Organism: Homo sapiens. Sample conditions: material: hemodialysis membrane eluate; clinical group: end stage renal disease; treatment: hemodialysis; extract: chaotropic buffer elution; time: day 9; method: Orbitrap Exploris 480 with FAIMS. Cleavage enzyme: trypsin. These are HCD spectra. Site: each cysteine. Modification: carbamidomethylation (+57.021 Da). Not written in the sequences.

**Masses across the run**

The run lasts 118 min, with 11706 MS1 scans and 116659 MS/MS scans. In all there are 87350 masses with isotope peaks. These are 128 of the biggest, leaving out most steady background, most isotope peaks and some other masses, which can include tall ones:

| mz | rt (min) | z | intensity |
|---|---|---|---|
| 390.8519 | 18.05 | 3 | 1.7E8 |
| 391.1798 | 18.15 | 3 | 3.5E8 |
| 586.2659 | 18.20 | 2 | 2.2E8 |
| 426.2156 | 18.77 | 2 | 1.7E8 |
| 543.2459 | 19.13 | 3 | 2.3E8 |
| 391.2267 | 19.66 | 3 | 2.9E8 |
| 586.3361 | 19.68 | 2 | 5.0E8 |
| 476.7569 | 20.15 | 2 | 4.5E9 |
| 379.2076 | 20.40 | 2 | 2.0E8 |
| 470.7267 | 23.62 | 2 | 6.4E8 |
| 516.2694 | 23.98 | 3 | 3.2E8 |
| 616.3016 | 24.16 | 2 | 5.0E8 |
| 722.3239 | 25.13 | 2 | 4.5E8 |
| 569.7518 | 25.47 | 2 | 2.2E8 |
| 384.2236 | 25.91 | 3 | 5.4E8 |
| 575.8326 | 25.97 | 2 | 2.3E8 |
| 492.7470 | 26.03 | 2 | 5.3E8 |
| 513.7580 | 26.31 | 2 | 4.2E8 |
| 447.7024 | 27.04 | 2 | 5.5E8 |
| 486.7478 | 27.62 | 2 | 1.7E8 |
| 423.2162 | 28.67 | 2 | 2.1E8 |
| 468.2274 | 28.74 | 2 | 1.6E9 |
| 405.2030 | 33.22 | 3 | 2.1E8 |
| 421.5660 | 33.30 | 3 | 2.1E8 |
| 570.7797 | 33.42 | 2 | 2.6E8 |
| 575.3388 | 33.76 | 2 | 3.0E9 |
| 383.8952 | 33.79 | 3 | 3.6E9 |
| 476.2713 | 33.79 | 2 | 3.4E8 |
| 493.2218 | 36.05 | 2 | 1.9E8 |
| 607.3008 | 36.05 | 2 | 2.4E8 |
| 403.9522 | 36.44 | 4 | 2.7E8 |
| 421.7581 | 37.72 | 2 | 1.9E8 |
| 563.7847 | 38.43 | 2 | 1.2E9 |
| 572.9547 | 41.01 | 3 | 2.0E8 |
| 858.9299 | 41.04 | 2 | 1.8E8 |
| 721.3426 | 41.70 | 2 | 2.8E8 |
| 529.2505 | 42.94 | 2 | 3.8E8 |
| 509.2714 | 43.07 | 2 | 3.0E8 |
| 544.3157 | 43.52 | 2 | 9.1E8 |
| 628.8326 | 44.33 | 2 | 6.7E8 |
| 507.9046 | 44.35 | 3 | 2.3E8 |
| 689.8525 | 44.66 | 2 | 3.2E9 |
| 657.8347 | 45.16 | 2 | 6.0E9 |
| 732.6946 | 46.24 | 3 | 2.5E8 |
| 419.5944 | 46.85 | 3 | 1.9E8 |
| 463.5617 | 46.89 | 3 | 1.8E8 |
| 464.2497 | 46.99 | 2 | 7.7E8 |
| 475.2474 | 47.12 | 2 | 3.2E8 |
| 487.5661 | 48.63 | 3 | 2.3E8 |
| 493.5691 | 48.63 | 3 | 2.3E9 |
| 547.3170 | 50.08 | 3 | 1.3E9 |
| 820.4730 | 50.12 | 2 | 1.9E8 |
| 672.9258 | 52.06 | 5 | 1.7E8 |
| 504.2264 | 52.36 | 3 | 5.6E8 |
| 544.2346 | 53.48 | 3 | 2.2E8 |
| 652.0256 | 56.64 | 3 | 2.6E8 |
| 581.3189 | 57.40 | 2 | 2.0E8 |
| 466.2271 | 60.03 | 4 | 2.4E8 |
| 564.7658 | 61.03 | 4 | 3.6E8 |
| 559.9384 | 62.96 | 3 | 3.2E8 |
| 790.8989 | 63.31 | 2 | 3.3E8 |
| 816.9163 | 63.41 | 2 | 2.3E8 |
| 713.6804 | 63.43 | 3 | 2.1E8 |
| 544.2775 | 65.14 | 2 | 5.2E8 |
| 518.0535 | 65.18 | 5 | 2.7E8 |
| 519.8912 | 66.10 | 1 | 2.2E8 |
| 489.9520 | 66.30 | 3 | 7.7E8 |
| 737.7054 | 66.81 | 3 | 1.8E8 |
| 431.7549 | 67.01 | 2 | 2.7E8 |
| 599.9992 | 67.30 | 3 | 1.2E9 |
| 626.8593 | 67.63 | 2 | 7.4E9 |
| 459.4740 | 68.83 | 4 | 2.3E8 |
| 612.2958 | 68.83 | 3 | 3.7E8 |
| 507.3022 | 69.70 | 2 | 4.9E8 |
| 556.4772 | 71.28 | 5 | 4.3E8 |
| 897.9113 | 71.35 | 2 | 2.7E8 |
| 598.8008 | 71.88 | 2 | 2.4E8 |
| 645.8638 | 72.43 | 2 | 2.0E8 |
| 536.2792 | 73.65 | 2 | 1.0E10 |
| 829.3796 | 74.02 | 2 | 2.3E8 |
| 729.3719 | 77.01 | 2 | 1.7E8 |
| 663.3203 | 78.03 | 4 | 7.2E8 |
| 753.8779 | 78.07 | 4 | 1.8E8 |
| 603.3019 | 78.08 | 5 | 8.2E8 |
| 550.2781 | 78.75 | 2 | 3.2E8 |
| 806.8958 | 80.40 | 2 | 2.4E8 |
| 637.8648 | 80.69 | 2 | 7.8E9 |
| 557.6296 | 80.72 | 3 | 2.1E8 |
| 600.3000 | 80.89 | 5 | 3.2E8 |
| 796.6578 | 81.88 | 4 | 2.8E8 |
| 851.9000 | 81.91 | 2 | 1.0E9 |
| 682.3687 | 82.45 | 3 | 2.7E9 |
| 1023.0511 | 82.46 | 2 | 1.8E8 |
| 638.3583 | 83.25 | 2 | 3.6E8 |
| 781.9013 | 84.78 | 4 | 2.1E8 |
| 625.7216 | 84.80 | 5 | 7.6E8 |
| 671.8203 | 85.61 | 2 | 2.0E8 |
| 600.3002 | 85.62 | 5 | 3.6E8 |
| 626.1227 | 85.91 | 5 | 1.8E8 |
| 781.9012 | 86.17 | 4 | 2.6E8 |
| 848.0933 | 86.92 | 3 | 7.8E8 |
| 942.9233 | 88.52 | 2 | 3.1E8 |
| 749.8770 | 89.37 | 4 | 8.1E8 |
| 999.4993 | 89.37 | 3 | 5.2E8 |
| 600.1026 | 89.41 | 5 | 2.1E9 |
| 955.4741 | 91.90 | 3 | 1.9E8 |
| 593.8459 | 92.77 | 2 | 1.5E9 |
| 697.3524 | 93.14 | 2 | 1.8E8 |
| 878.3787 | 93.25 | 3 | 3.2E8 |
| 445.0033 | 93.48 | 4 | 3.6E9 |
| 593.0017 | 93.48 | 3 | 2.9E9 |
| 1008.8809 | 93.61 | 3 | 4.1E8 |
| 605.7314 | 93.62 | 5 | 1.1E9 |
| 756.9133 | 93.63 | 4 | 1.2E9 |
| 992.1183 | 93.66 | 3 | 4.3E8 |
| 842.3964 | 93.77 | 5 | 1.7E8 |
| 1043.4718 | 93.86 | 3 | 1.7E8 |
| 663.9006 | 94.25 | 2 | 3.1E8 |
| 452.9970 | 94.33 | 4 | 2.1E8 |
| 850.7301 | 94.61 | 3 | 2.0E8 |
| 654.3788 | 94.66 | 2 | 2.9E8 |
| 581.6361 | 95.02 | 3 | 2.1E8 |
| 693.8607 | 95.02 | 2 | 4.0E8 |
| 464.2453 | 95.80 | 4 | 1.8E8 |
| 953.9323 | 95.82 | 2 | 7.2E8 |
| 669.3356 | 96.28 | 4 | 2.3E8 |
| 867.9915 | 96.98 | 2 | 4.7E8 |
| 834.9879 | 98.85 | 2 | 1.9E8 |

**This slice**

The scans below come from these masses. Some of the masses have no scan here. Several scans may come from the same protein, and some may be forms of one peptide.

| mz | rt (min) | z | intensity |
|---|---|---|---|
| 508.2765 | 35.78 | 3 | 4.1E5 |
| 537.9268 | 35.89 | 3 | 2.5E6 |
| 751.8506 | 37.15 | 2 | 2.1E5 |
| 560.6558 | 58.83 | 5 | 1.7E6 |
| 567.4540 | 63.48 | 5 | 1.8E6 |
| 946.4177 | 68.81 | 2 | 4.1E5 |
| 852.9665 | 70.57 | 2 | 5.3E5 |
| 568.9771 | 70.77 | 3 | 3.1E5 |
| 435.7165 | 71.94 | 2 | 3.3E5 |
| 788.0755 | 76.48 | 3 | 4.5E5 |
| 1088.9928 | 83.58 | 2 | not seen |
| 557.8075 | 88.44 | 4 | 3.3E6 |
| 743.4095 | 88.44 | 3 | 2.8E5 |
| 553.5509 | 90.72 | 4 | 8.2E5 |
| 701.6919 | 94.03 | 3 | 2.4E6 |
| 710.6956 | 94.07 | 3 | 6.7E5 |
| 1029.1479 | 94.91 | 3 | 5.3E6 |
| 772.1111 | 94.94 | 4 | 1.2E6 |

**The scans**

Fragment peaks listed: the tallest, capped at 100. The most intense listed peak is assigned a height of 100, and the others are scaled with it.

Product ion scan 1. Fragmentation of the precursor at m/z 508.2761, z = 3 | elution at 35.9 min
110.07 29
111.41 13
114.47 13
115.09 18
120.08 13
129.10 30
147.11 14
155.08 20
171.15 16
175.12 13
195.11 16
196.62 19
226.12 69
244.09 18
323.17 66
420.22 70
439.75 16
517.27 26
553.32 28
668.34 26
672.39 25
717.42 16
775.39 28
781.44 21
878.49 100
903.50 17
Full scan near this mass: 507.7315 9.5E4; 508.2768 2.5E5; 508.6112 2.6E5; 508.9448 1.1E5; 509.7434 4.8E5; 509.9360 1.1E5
Ions assigned: 175.12 [y1 +R] | 553.32 [y4 +LQH] | 668.34 [y5 +D] | 781.44 [y6 +L] | 878.49 [y7 +P] | 439.75 [y7²⁺] | 155.08 [b2 +PG] | 323.17 [b4 +AP] | 420.22 [b5 +P] | 517.27 [b6 +P] | 195.11 [int. PP] | 110.07 [immonium H]
Candidate: PGAPPPQPLDLQHR [99%]
From: Basement membrane-specific heparan sulfate proteoglycan core protein (HSPG2, P98160)

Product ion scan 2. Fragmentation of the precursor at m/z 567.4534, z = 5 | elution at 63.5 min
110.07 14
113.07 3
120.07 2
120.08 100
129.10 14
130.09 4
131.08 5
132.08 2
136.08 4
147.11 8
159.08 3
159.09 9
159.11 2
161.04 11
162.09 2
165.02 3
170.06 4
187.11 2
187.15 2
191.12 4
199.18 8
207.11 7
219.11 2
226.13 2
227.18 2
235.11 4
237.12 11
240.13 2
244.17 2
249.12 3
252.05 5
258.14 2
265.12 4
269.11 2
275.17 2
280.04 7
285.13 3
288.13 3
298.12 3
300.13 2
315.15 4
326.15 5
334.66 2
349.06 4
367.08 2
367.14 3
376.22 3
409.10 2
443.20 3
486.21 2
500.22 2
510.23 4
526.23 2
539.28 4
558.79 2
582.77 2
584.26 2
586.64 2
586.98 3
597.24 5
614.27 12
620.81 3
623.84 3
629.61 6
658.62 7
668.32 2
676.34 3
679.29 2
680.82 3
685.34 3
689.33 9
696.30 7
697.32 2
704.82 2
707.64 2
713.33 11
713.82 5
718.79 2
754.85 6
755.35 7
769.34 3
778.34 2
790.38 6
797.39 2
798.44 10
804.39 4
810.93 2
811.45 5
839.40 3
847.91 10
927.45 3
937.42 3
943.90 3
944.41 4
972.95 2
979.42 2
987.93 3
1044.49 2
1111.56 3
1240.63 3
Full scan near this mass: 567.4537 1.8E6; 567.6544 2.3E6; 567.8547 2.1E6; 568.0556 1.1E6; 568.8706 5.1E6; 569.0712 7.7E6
Ions assigned: 147.11 [y1 +K] | 275.17 [y2 +Q] | 376.22 [y3 +T] | 539.28 [y4 +Y] | 676.34 [y5 +H] | 790.38 [y6 +N] | 927.45 [y7 +H] | 1111.56 [y9 +AL] | 620.81 [y10²⁺ +E] | 629.61 [y15³⁺] | 658.62 [y16³⁺ +S] | 707.64 [y17³⁺ +F] | 315.15 [b2 +WQ] | 443.20 [b3 +Q] | 500.22 [b4 +G] | 614.27 [b5 +N] | 713.33 [b6 +V] | 129.10 [y1-H2O] | 130.09 [y1-NH3] | 258.14 [y2-NH3] | 298.12 [b2-NH3] | 597.24 [b5-NH3] | 696.30 [b6-NH3] | 685.34 [a6] | 159.11 [int. SV-CO] | 187.11 [int. SV] | 237.12 [int. YT-CO] | 265.12 [int. YT] | 300.13 [int. QGN] | 110.07 [immonium H] | 120.08 [immonium F] | 136.08 [immonium Y] | 159.09 [immonium W]
Candidate: WQQGNVFSCSVM(ox)H(ox)EALHNHYTQK [35%]; another sequence or form [65%]
From: Immunoglobulin gamma-1 heavy chain (P0DOX5) (or a close relative), if the peptide is right

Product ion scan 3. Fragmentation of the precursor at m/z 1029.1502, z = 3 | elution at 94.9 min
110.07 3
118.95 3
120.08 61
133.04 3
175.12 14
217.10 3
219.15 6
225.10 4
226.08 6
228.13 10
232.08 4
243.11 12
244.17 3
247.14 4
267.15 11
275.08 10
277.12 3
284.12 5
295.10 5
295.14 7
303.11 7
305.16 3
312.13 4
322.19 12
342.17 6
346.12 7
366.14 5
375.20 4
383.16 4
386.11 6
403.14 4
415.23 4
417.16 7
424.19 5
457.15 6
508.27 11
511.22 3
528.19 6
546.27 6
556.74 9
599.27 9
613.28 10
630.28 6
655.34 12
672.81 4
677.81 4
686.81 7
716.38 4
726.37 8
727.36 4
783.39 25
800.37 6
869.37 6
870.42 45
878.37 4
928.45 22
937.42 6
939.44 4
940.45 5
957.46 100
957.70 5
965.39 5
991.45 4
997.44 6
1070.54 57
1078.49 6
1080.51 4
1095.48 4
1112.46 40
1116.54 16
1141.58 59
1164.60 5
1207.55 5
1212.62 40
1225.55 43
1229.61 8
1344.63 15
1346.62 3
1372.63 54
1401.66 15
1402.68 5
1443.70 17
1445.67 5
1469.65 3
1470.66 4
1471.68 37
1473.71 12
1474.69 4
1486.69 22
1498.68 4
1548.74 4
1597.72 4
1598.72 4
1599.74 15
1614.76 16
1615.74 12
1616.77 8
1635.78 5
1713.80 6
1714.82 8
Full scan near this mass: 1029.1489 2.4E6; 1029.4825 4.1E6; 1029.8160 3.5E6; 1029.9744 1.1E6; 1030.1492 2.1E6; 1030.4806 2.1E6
Ions assigned: 175.12 [y1 +R] | 322.19 [y2 +F] | 508.27 [y3 +W] | 655.34 [y4 +F] | 726.37 [y5 +A] | 783.39 [y6 +G] | 870.42 [y7 +S] | 957.46 [y8 +S] | 1070.54 [y9 +L] | 1141.58 [y10 +A] | 1212.62 [y11 +A] | 1486.69 [y13 +NC] | 1614.76 [y14 +Q] | 869.37 [b7] | 997.44 [b8 +Q] | 1112.46 [b9 +D] | 556.74 [b9²⁺] | 1225.55 [b10 +L] | 613.28 [b10²⁺] | 1372.63 [b11 +F] | 686.81 [b11²⁺] | 1471.68 [b12 +V] | 1599.74 [b13 +Q] | 800.37 [b13²⁺] | 1713.80 [b14 +N] | 937.42 [b15²⁺ +C] | 305.16 [y2-NH3] | 939.44 [y8-H2O] | 1469.65 [y13-NH3] | 1597.72 [y14-NH3] | 217.10 [b2-H2O] | 677.81 [b11-H2O²⁺] | 1344.63 [a11] | 1443.70 [a12] | 219.15 [int. FV-CO] | 228.13 [int. VQ] | 232.08 [int. CA] | 243.11 [int. QN] | 247.14 [int. FV] | 275.08 [int. NC] | 303.11 [int. CAA] | 342.17 [int. VQN] | 346.12 [int. NCA] | 375.20 [int. FVQ] | 403.14 [int. QNC] | 417.16 [int. NCAA] | 120.08 [immonium F] | 133.04 [immonium C(cam)] | 1470.66 [y13-NH3+i] | 1598.72 [y14-NH3+i]
Candidate: FSTFDRDQDLFVQNCAALSSGAFWFR [99%]
From: Microfibril-associated glycoprotein 4 (MFAP4, P55083)

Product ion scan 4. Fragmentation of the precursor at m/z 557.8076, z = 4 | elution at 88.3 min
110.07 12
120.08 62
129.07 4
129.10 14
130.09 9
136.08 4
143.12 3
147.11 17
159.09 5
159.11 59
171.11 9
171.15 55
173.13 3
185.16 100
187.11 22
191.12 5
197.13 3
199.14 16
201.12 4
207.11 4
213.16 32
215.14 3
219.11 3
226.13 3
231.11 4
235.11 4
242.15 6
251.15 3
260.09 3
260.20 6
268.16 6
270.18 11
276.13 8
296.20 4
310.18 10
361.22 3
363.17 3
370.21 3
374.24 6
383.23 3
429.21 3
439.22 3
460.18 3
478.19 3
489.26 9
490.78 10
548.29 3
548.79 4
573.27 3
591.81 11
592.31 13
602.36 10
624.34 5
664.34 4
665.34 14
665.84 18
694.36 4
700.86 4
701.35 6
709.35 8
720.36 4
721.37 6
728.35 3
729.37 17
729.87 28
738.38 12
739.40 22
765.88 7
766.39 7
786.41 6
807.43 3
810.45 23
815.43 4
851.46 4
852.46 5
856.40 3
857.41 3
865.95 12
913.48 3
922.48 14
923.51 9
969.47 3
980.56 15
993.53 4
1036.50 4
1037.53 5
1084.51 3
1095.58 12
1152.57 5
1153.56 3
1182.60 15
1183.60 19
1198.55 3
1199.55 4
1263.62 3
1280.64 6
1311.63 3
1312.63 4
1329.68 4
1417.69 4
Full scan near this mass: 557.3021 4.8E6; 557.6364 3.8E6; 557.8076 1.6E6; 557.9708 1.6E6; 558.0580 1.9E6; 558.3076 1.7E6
Ions assigned: 147.11 [y1 +K] | 310.18 [y2 +Y] | 439.22 [y3 +E] | 624.34 [y5 +GK] | 738.38 [y6 +N] | 851.46 [y7 +L] | 1037.53 [y8 +W] | 1152.57 [y9 +D] | 1280.64 [y10 +Q] | 1417.69 [y11 +H] | 709.35 [y11²⁺] | 765.88 [y12²⁺ +L] | 815.43 [y13²⁺ +V] | 865.95 [y14²⁺ +T] | 922.48 [y15²⁺ +L] | 199.14 [b2 +VV] | 129.10 [y1-H2O] | 130.09 [y1-NH3] | 720.36 [y6-H2O] | 1263.62 [y10-NH3] | 913.48 [y15-H2O²⁺] | 268.16 [b3-H2O] | 171.15 [a2] | 429.21 [int. NGKE] | 110.07 [immonium H] | 136.08 [immonium Y] | 159.09 [immonium W] | 766.39 [y12²⁺+i]
Candidate: VVSVLTVLHQDWLNGKEYK [99%]
From: Immunoglobulin gamma-1 heavy chain (P0DOX5) (or a close relative)

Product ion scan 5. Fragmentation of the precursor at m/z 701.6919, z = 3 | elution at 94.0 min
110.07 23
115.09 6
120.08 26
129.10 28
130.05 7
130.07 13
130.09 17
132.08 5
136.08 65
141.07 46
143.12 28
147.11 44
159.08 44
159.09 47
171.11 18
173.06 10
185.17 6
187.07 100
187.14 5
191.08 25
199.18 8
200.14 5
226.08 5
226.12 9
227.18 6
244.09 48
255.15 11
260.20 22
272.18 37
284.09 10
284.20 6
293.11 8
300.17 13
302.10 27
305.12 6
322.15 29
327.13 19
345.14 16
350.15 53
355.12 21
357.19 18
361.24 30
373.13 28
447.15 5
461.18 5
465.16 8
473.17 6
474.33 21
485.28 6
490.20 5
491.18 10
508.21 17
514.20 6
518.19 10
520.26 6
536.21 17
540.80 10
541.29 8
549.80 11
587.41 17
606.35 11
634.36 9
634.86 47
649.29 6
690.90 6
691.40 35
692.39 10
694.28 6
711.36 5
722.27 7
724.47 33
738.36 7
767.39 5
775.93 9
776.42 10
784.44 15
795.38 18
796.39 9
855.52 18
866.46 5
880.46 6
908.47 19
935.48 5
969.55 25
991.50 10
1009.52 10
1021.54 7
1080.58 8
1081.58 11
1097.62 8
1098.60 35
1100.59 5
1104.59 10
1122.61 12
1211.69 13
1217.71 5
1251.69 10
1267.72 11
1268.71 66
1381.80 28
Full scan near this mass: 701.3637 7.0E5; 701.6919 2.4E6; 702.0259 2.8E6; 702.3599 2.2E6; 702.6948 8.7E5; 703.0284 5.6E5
Ions assigned: 147.11 [y1 +K] | 260.20 [y2 +L] | 361.24 [y3 +T] | 474.33 [y4 +L] | 587.41 [y5 +L] | 724.47 [y6 +H] | 855.52 [y7 +M] | 969.55 [y8 +N] | 485.28 [y8²⁺] | 1098.60 [y9 +Q(deam)] | 549.80 [y9²⁺] | 1211.69 [y10 +L] | 606.35 [y10²⁺] | 1268.71 [y11 +G] | 634.86 [y11²⁺] | 1381.80 [y12 +L] | 691.40 [y12²⁺] | 784.44 [y13²⁺ +W] | 187.07 [b2 +AD] | 244.09 [b3 +G] | 373.13 [b4 +E] | 536.21 [b5 +Y] | 722.27 [b6 +W] | 129.10 [y1-H2O] | 130.09 [y1-NH3] | 1080.58 [y9-H2O] | 1081.58 [y9-NH3] | 540.80 [y9-H2O²⁺] | 541.29 [y9-NH3²⁺] | 1251.69 [y11-NH3] | 775.93 [y13-NH3²⁺] | 226.08 [b3-H2O] | 355.12 [b4-H2O] | 518.19 [b5-H2O] | 159.08 [a2] | 345.14 [a4] | 694.28 [a6] | 143.12 [int. LG-CO] | 171.11 [int. LG] | 173.06 [int. DG] | 199.18 [int. LL-CO] | 227.18 [int. LL] | 272.18 [int. WL-CO] | 284.09 [int. DGE-H2O] | 284.20 [int. LGL] | 293.11 [int. EY] | 300.17 [int. WL] | 302.10 [int. DGE] | 322.15 [int. YW-CO] | 350.15 [int. YW] | 357.19 [int. WLG] | 465.16 [int. DGEY] | 520.26 [int. YWLG] | 110.07 [immonium H] | 136.08 [immonium Y] | 159.09 [immonium W]
Candidate: ADGEYWLGLQ(deam)NMHLLTLK [98%]
From: Microfibril-associated glycoprotein 4 (MFAP4, P55083)

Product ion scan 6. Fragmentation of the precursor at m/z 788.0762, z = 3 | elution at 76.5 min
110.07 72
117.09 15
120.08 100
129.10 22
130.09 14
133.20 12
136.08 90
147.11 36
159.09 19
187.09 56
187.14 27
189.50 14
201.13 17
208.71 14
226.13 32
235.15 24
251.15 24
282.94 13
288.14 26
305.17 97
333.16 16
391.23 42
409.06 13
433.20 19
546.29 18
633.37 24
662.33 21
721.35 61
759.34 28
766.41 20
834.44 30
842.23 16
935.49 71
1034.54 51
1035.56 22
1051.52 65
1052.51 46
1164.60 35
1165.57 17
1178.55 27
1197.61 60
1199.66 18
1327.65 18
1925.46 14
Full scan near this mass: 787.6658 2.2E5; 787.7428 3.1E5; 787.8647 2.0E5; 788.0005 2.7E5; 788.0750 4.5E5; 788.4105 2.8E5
Ions assigned: 147.11 [y1 +K] | 391.23 [y3 +PF] | 721.35 [y6 +SNE] | 834.44 [y7 +L] | 935.49 [y8 +T] | 1034.54 [y9 +V] | 1197.61 [y10 +Y] | 251.15 [b2 +IH] | 766.41 [b7] | 1051.52 [b10 +NGN] | 1164.60 [b11 +I] | 1327.65 [b12 +Y] | 129.10 [y1-H2O] | 130.09 [y1-NH3] | 633.37 [b6-H2O] | 201.13 [int. TV] | 110.07 [immonium H] | 120.08 [immonium F] | 136.08 [immonium Y]
Candidate: IHTVTVDNGNIYVTLSNEPFK isolated at M+1 [98%]
From: Rieske domain-containing protein (RFESD, Q8TAC1)

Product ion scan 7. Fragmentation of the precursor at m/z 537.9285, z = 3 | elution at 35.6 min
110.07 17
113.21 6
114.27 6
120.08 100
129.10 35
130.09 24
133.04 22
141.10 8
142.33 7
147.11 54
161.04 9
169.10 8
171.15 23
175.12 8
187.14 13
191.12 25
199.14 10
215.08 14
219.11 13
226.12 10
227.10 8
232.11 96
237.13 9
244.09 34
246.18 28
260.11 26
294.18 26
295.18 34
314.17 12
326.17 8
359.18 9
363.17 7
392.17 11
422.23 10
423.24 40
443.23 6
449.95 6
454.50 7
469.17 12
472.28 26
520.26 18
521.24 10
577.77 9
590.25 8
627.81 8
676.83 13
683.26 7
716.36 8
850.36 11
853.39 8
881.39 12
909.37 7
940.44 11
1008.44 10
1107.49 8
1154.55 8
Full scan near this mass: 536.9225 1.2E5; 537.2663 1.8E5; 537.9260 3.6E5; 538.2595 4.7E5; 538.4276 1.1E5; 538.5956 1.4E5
Ions assigned: 147.11 [y1 +K] | 246.18 [y2 +V] | 472.28 [y4 +PE] | 716.36 [y6 +ED] | 853.39 [y7 +H] | 940.44 [y8 +S] | 520.26 [y9²⁺ +V] | 1154.55 [y10 +D] | 577.77 [y10²⁺] | 676.83 [y12²⁺ +VV] | 260.11 [b2 +CV] | 359.18 [b3 +V] | 129.10 [y1-H2O] | 130.09 [y1-NH3] | 133.04 [a1] | 232.11 [a2] | 314.17 [int. VVD] | 326.17 [int. PEV] | 469.17 [int. SHED] | 110.07 [immonium H]
Candidate: CVVVDVSHEDPEVK [99%]
From: Immunoglobulin gamma-1 heavy chain (P0DOX5) (or a close relative)

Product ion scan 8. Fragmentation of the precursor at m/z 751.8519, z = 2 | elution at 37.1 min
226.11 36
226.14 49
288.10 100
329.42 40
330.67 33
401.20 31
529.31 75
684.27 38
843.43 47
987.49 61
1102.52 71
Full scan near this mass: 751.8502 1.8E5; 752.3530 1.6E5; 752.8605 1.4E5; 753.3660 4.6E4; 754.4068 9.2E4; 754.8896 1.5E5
Ions assigned: 529.31 [y4] | 843.43 [y7 +AQD] | 987.49 [y9 +GS] | 1102.52 [y10 +D] | 288.10 [b2 +(ac)-MN]
Candidate: (ac)-MNLDGSAQDPEKR [90%]
From: Rieske domain-containing protein (RFESD, Q8TAC1)

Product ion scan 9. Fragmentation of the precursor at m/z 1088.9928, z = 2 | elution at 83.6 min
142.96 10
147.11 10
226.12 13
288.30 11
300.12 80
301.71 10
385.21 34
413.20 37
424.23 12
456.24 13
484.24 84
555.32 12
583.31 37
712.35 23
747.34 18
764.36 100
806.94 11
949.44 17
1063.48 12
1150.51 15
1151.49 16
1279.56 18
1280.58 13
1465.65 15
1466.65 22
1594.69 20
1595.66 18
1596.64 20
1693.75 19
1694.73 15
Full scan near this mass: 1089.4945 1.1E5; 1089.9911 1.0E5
Ions assigned: 147.11 [y1 +K] | 424.23 [y3 +NY] | 764.36 [y6 +PEN] | 949.44 [y8 +GQ] | 1063.48 [y9 +N] | 1150.51 [y10 +S] | 1279.56 [y11 +E] | 1465.65 [y12 +W] | 1594.69 [y13 +E] | 1693.75 [y14 +V] | 300.12 [b3 +PSD] | 413.20 [b4 +I] | 484.24 [b5 +A] | 583.31 [b6 +V] | 712.35 [b7 +E] | 747.34 [y6-NH3] | 385.21 [a4] | 456.24 [a5] | 555.32 [a6] | 226.12 [int. QP] | 1466.65 [y12+i]
Candidate: PSDIAVEWESNGQPENNYK [99%]
From: Immunoglobulin gamma-1 heavy chain (P0DOX5) (or a close relative)

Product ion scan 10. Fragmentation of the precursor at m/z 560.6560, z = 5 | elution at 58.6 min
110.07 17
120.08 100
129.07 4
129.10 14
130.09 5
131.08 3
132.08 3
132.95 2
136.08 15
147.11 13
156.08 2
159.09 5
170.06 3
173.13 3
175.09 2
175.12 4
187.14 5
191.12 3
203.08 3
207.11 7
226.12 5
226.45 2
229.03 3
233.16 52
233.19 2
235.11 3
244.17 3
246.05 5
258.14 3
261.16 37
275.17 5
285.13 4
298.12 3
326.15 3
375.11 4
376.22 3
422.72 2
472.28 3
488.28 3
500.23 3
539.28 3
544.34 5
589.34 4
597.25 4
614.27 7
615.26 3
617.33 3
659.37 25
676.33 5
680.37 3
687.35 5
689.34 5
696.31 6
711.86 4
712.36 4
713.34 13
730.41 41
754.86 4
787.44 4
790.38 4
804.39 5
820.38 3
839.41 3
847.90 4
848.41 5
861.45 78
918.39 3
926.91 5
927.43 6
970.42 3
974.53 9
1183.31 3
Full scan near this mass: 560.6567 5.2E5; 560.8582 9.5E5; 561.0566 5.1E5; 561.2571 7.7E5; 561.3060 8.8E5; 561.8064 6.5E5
Ions assigned: 147.11 [y1 +K] | 275.17 [y2 +Q] | 376.22 [y3 +T] | 539.28 [y4 +Y] | 676.33 [y5 +H] | 226.12 [y5³⁺] | 790.38 [y6 +N] | 927.43 [y7 +H] | 689.34 [y11²⁺] | 926.91 [y15²⁺] | 970.42 [y16²⁺ +S] | 696.31 [y17³⁺ +F] | 500.23 [b4] | 614.27 [b5 +N] | 713.34 [b6 +V] | 129.10 [y1-H2O] | 130.09 [y1-NH3] | 258.14 [y2-NH3] | 918.39 [y15-NH3²⁺] | 298.12 [b2-NH3] | 597.25 [b5-NH3] | 110.07 [immonium H] | 120.08 [immonium F] | 136.08 [immonium Y] | 159.09 [immonium W]
Candidate: WQQGNVFSCS(-h2o)VM(ox)HEALHNHYTQK [70%]; WQQGNVFSCSVM(ox)HE(-h2o)ALHNHYTQK [10%]; WQQGNVFS(-h2o)CSVM(ox)HEALHNHYTQK [5%]; another sequence or form [15%]
From: Immunoglobulin gamma-1 heavy chain (P0DOX5) (or a close relative)

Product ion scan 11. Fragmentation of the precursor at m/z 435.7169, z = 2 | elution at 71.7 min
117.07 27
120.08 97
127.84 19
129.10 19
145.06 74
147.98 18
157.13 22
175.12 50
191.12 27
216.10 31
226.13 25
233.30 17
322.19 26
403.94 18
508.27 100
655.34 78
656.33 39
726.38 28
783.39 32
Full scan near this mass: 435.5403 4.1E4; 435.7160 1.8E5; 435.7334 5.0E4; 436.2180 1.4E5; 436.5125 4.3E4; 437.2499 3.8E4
Against scan 3, the neutral mass is about 2215.01 Da lighter. The peaks in common include that scan's y1, y2, y3, y4, y5 and y6.
Ions assigned: 175.12 [y1 +R] | 322.19 [y2 +F] | 508.27 [y3 +W] | 655.34 [y4 +F] | 726.38 [y5 +A] | 783.39 [y6 +G] | 145.06 [b2 +SG] | 216.10 [b3 +A] | 117.07 [a2] | 120.08 [immonium F]
Candidate: SGAFWFR [99%]
From: Microfibril-associated glycoprotein 4 (MFAP4, P55083)

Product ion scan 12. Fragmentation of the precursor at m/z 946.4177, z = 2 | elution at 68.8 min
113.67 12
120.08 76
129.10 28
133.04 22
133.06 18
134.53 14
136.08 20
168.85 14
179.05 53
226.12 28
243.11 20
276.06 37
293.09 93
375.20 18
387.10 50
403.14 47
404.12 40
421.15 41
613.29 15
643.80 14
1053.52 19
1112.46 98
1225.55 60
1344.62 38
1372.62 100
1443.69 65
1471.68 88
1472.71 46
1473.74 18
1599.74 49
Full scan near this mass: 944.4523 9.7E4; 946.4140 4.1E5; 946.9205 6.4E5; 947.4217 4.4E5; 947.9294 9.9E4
Compared with scan 3, this peptide measures about 1193.61 Da lighter. Shared peaks include scan 3's b9, b10, b11, b12 and b13. Moved by the same mass: scan 3's y14 to 421.15 (y3 here).
Ions assigned: 179.05 [y1 +C] | 293.09 [y2 +N] | 421.15 [y3 +Q] | 1112.46 [b9] | 1225.55 [b10 +L] | 1372.62 [b11 +F] | 1471.68 [b12 +V] | 1599.74 [b13 +Q] | 276.06 [y2-NH3] | 403.14 [y3-H2O] | 404.12 [y3-NH3] | 1344.62 [a11] | 1443.69 [a12] | 243.11 [int. QN] | 375.20 [int. FVQ] | 120.08 [immonium F] | 133.04 [immonium C(cam)]
Candidate: FSTFDRDQDLFVQNC [90%]
From: Microfibril-associated glycoprotein 4 (MFAP4, P55083)

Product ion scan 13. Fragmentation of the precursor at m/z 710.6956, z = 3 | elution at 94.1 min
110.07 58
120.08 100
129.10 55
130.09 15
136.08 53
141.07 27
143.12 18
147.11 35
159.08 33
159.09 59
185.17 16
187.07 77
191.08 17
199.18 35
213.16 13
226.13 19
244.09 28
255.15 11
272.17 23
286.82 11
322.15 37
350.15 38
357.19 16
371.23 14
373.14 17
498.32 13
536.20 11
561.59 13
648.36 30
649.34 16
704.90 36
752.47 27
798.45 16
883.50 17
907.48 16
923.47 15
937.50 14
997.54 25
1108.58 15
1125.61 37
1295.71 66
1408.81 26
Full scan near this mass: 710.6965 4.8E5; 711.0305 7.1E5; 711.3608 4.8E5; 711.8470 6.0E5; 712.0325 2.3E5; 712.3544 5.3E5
Against scan 5, the neutral mass is about 27.01 Da heavier. The peaks in common include scan 5's b2, b3, b4, b5 and y1. Moved by the same mass, divided by the ion's charge: scan 5's y9 to 1125.61, y11 to 1295.71, y11²⁺ to 648.36, y12 to 1408.81, y12²⁺ to 704.90.
Ions assigned: 147.11 [y1 +K] | 752.47 [y6] | 883.50 [y7 +M] | 997.54 [y8 +N] | 1125.61 [y9 +Q] | 1295.71 [y11 +GL] | 648.36 [y11²⁺] | 1408.81 [y12 +L] | 704.90 [y12²⁺] | 187.07 [b2 +AD] | 244.09 [b3 +G] | 373.14 [b4 +E] | 536.20 [b5 +Y] | 129.10 [y1-H2O] | 130.09 [y1-NH3] | 371.23 [y3-H2O] | 1108.58 [y9-NH3] | 159.08 [a2] | 110.07 [immonium H] | 136.08 [immonium Y] | 159.09 [immonium W]
Candidate: ADGEYWLGLQNMHLLT(fo)LK [85%]; another sequence or form [15%]
From: Microfibril-associated glycoprotein 4 (MFAP4, P55083)

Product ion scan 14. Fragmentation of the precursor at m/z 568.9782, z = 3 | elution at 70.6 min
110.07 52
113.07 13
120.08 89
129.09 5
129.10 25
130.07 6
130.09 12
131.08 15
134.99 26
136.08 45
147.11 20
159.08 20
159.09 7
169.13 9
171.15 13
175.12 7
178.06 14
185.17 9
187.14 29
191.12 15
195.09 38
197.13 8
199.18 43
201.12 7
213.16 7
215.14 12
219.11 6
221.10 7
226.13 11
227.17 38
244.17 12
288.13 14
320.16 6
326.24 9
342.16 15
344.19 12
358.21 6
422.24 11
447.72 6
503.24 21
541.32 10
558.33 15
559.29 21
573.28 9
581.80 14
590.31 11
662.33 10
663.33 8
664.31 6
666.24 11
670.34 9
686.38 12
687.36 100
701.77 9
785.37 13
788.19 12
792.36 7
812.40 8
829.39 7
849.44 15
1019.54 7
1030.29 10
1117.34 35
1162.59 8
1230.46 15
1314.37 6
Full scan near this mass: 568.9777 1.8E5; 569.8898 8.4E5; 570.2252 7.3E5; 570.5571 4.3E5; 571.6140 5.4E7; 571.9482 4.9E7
Ions assigned: 147.11 [y1 +K] | 244.17 [y2 +P] | 358.21 [y3 +N] | 558.33 [y5 +SI] | 849.44 [y7 +YQ] | 215.14 [b2 +IT] | 686.38 [b7] | 1019.54 [b10 +GLY] | 129.10 [y1-H2O] | 130.09 [y1-NH3] | 197.13 [b2-H2O] | 187.14 [a2] | 136.08 [immonium Y]
Candidate: ITLATGEGLYQSINPK [99%]
From: Rieske domain-containing protein (RFESD, Q8TAC1)

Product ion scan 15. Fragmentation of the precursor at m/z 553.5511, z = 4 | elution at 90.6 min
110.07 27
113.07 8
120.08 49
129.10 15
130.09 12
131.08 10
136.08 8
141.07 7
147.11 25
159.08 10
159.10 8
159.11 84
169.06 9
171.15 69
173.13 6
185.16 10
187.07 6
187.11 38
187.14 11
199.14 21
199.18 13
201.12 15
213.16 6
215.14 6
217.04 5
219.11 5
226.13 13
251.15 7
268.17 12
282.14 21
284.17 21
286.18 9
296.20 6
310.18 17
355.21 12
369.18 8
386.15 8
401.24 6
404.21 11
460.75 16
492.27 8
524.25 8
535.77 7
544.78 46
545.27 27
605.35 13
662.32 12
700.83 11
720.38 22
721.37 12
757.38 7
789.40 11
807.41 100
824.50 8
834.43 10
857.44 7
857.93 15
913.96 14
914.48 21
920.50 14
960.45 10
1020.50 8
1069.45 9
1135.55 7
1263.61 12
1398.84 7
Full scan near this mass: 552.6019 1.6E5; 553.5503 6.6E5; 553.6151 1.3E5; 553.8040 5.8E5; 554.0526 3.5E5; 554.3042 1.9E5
Compared with scan 4, this peptide measures about 17.03 Da lighter. Recurring here: that scan's b2, y1 and y2. Moved by the same mass, divided by the ion's charge: that scan's y7 to 834.43, y8 to 1020.50, y9 to 1135.55, y10 to 1263.61, y11²⁺ to 700.83.
Ions assigned: 147.11 [y1 +K] | 310.18 [y2 +Y] | 834.43 [y7] | 1020.50 [y8 +W] | 1135.55 [y9 +D] | 1263.61 [y10 +Q] | 700.83 [y11²⁺ +H] | 757.38 [y12²⁺ +L] | 857.44 [y14²⁺ +TV] | 913.96 [y15²⁺ +L] | 199.14 [b2 +VV] | 286.18 [b3 +S] | 129.10 [y1-H2O] | 130.09 [y1-NH3] | 268.17 [b3-H2O] | 171.15 [a2] | 401.24 [int. SVLT] | 110.07 [immonium H] | 136.08 [immonium Y]
Candidate: VVSVLTVLHQDWLN(-nh3)GKEYK [70%]; another sequence or form [30%]
From: Immunoglobulin gamma-1 heavy chain (P0DOX5) (or a close relative), if the peptide is right

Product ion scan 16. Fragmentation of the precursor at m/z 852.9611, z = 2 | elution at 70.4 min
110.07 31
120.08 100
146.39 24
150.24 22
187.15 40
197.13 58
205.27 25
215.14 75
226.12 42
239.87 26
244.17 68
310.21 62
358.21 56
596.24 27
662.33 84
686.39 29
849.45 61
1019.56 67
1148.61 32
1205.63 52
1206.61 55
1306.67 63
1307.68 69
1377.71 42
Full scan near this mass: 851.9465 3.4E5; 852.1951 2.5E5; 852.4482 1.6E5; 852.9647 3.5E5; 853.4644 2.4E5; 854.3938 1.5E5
The same neutral mass as scan 14, at another charge and at about the same time. Recurring here: that scan's b2, b7, b10, y2, y3 and y7.
Ions assigned: 244.17 [y2 +PK] | 358.21 [y3 +N] | 849.45 [y7] | 1148.61 [y10 +EGL] | 1205.63 [y11 +G] | 1306.67 [y12 +T] | 1377.71 [y13 +A] | 215.14 [b2 +IT] | 686.39 [b7] | 1019.56 [b10 +GLY] | 197.13 [b2-H2O] | 310.21 [b3-H2O] | 187.15 [a2] | 1307.68 [y12+i]
Candidate: ITLATGEGLYQSINPK [99%]
From: Rieske domain-containing protein (RFESD, Q8TAC1)

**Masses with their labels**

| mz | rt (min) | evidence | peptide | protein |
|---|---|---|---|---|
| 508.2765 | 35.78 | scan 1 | PGAPPPQPLDLQHR | HSPG2 |
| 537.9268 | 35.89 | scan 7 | CVVVDVSHEDPEVK | Immunoglobulin gamma-1 heavy chain (P0DOX5) (or a close relative) |
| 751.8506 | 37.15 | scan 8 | (ac)-MNLDGSAQDPEKR | RFESD |
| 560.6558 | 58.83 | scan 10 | WQQGNVFSCS(-h2o)VM(ox)HEALHNHYTQK (site uncertain) | Immunoglobulin gamma-1 heavy chain (P0DOX5) (or a close relative) |
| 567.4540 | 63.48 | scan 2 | WQQGNVFSCSVM(ox)H(ox)EALHNHYTQK (only a guess) | Immunoglobulin gamma-1 heavy chain (P0DOX5) (or a close relative), if the peptide is right |
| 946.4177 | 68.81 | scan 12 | FSTFDRDQDLFVQNC | MFAP4 |
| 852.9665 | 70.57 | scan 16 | ITLATGEGLYQSINPK | RFESD |
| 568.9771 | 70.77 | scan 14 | ITLATGEGLYQSINPK | RFESD |
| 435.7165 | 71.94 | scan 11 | SGAFWFR | MFAP4 |
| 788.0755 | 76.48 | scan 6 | IHTVTVDNGNIYVTLSNEPFK isolated at M+1 | RFESD |
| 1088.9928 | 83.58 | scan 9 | PSDIAVEWESNGQPENNYK | Immunoglobulin gamma-1 heavy chain (P0DOX5) (or a close relative) |
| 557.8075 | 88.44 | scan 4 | VVSVLTVLHQDWLNGKEYK | Immunoglobulin gamma-1 heavy chain (P0DOX5) (or a close relative) |
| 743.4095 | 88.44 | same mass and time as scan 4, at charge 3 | VVSVLTVLHQDWLNGKEYK | Immunoglobulin gamma-1 heavy chain (P0DOX5) (or a close relative) |
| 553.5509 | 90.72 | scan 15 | VVSVLTVLHQDWLN(-nh3)GKEYK (uncertain) | Immunoglobulin gamma-1 heavy chain (P0DOX5) (or a close relative), if the peptide is right |
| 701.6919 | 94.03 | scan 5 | ADGEYWLGLQ(deam)NMHLLTLK | MFAP4 |
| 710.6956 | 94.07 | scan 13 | ADGEYWLGLQNMHLLT(fo)LK | MFAP4 |
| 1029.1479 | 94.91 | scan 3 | FSTFDRDQDLFVQNCAALSSGAFWFR | MFAP4 |
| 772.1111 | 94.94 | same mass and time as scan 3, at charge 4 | FSTFDRDQDLFVQNCAALSSGAFWFR | MFAP4 |

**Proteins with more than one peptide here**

- Scans 3, 5, 11, 12 and 13: 4 peptides of Microfibril-associated glycoprotein 4 (MFAP4, P55083). These scans cover residues 106-123 and 185-210 of its 255 residues.
- Scans 4, 7, 9 and 10: 4 peptides of Immunoglobulin gamma-1 heavy chain (P0DOX5). These scans cover residues 263-276, 304-322, 376-394 and 419-441 of its 449 residues. Each could also come from a close relative. Scans 2 and 15 may belong here too.
- Scans 6, 8, 14 and 16: 3 peptides of Rieske domain-containing protein (RFESD, Q8TAC1). These scans cover residues 1-13, 87-102 and 119-139 of its 157 residues.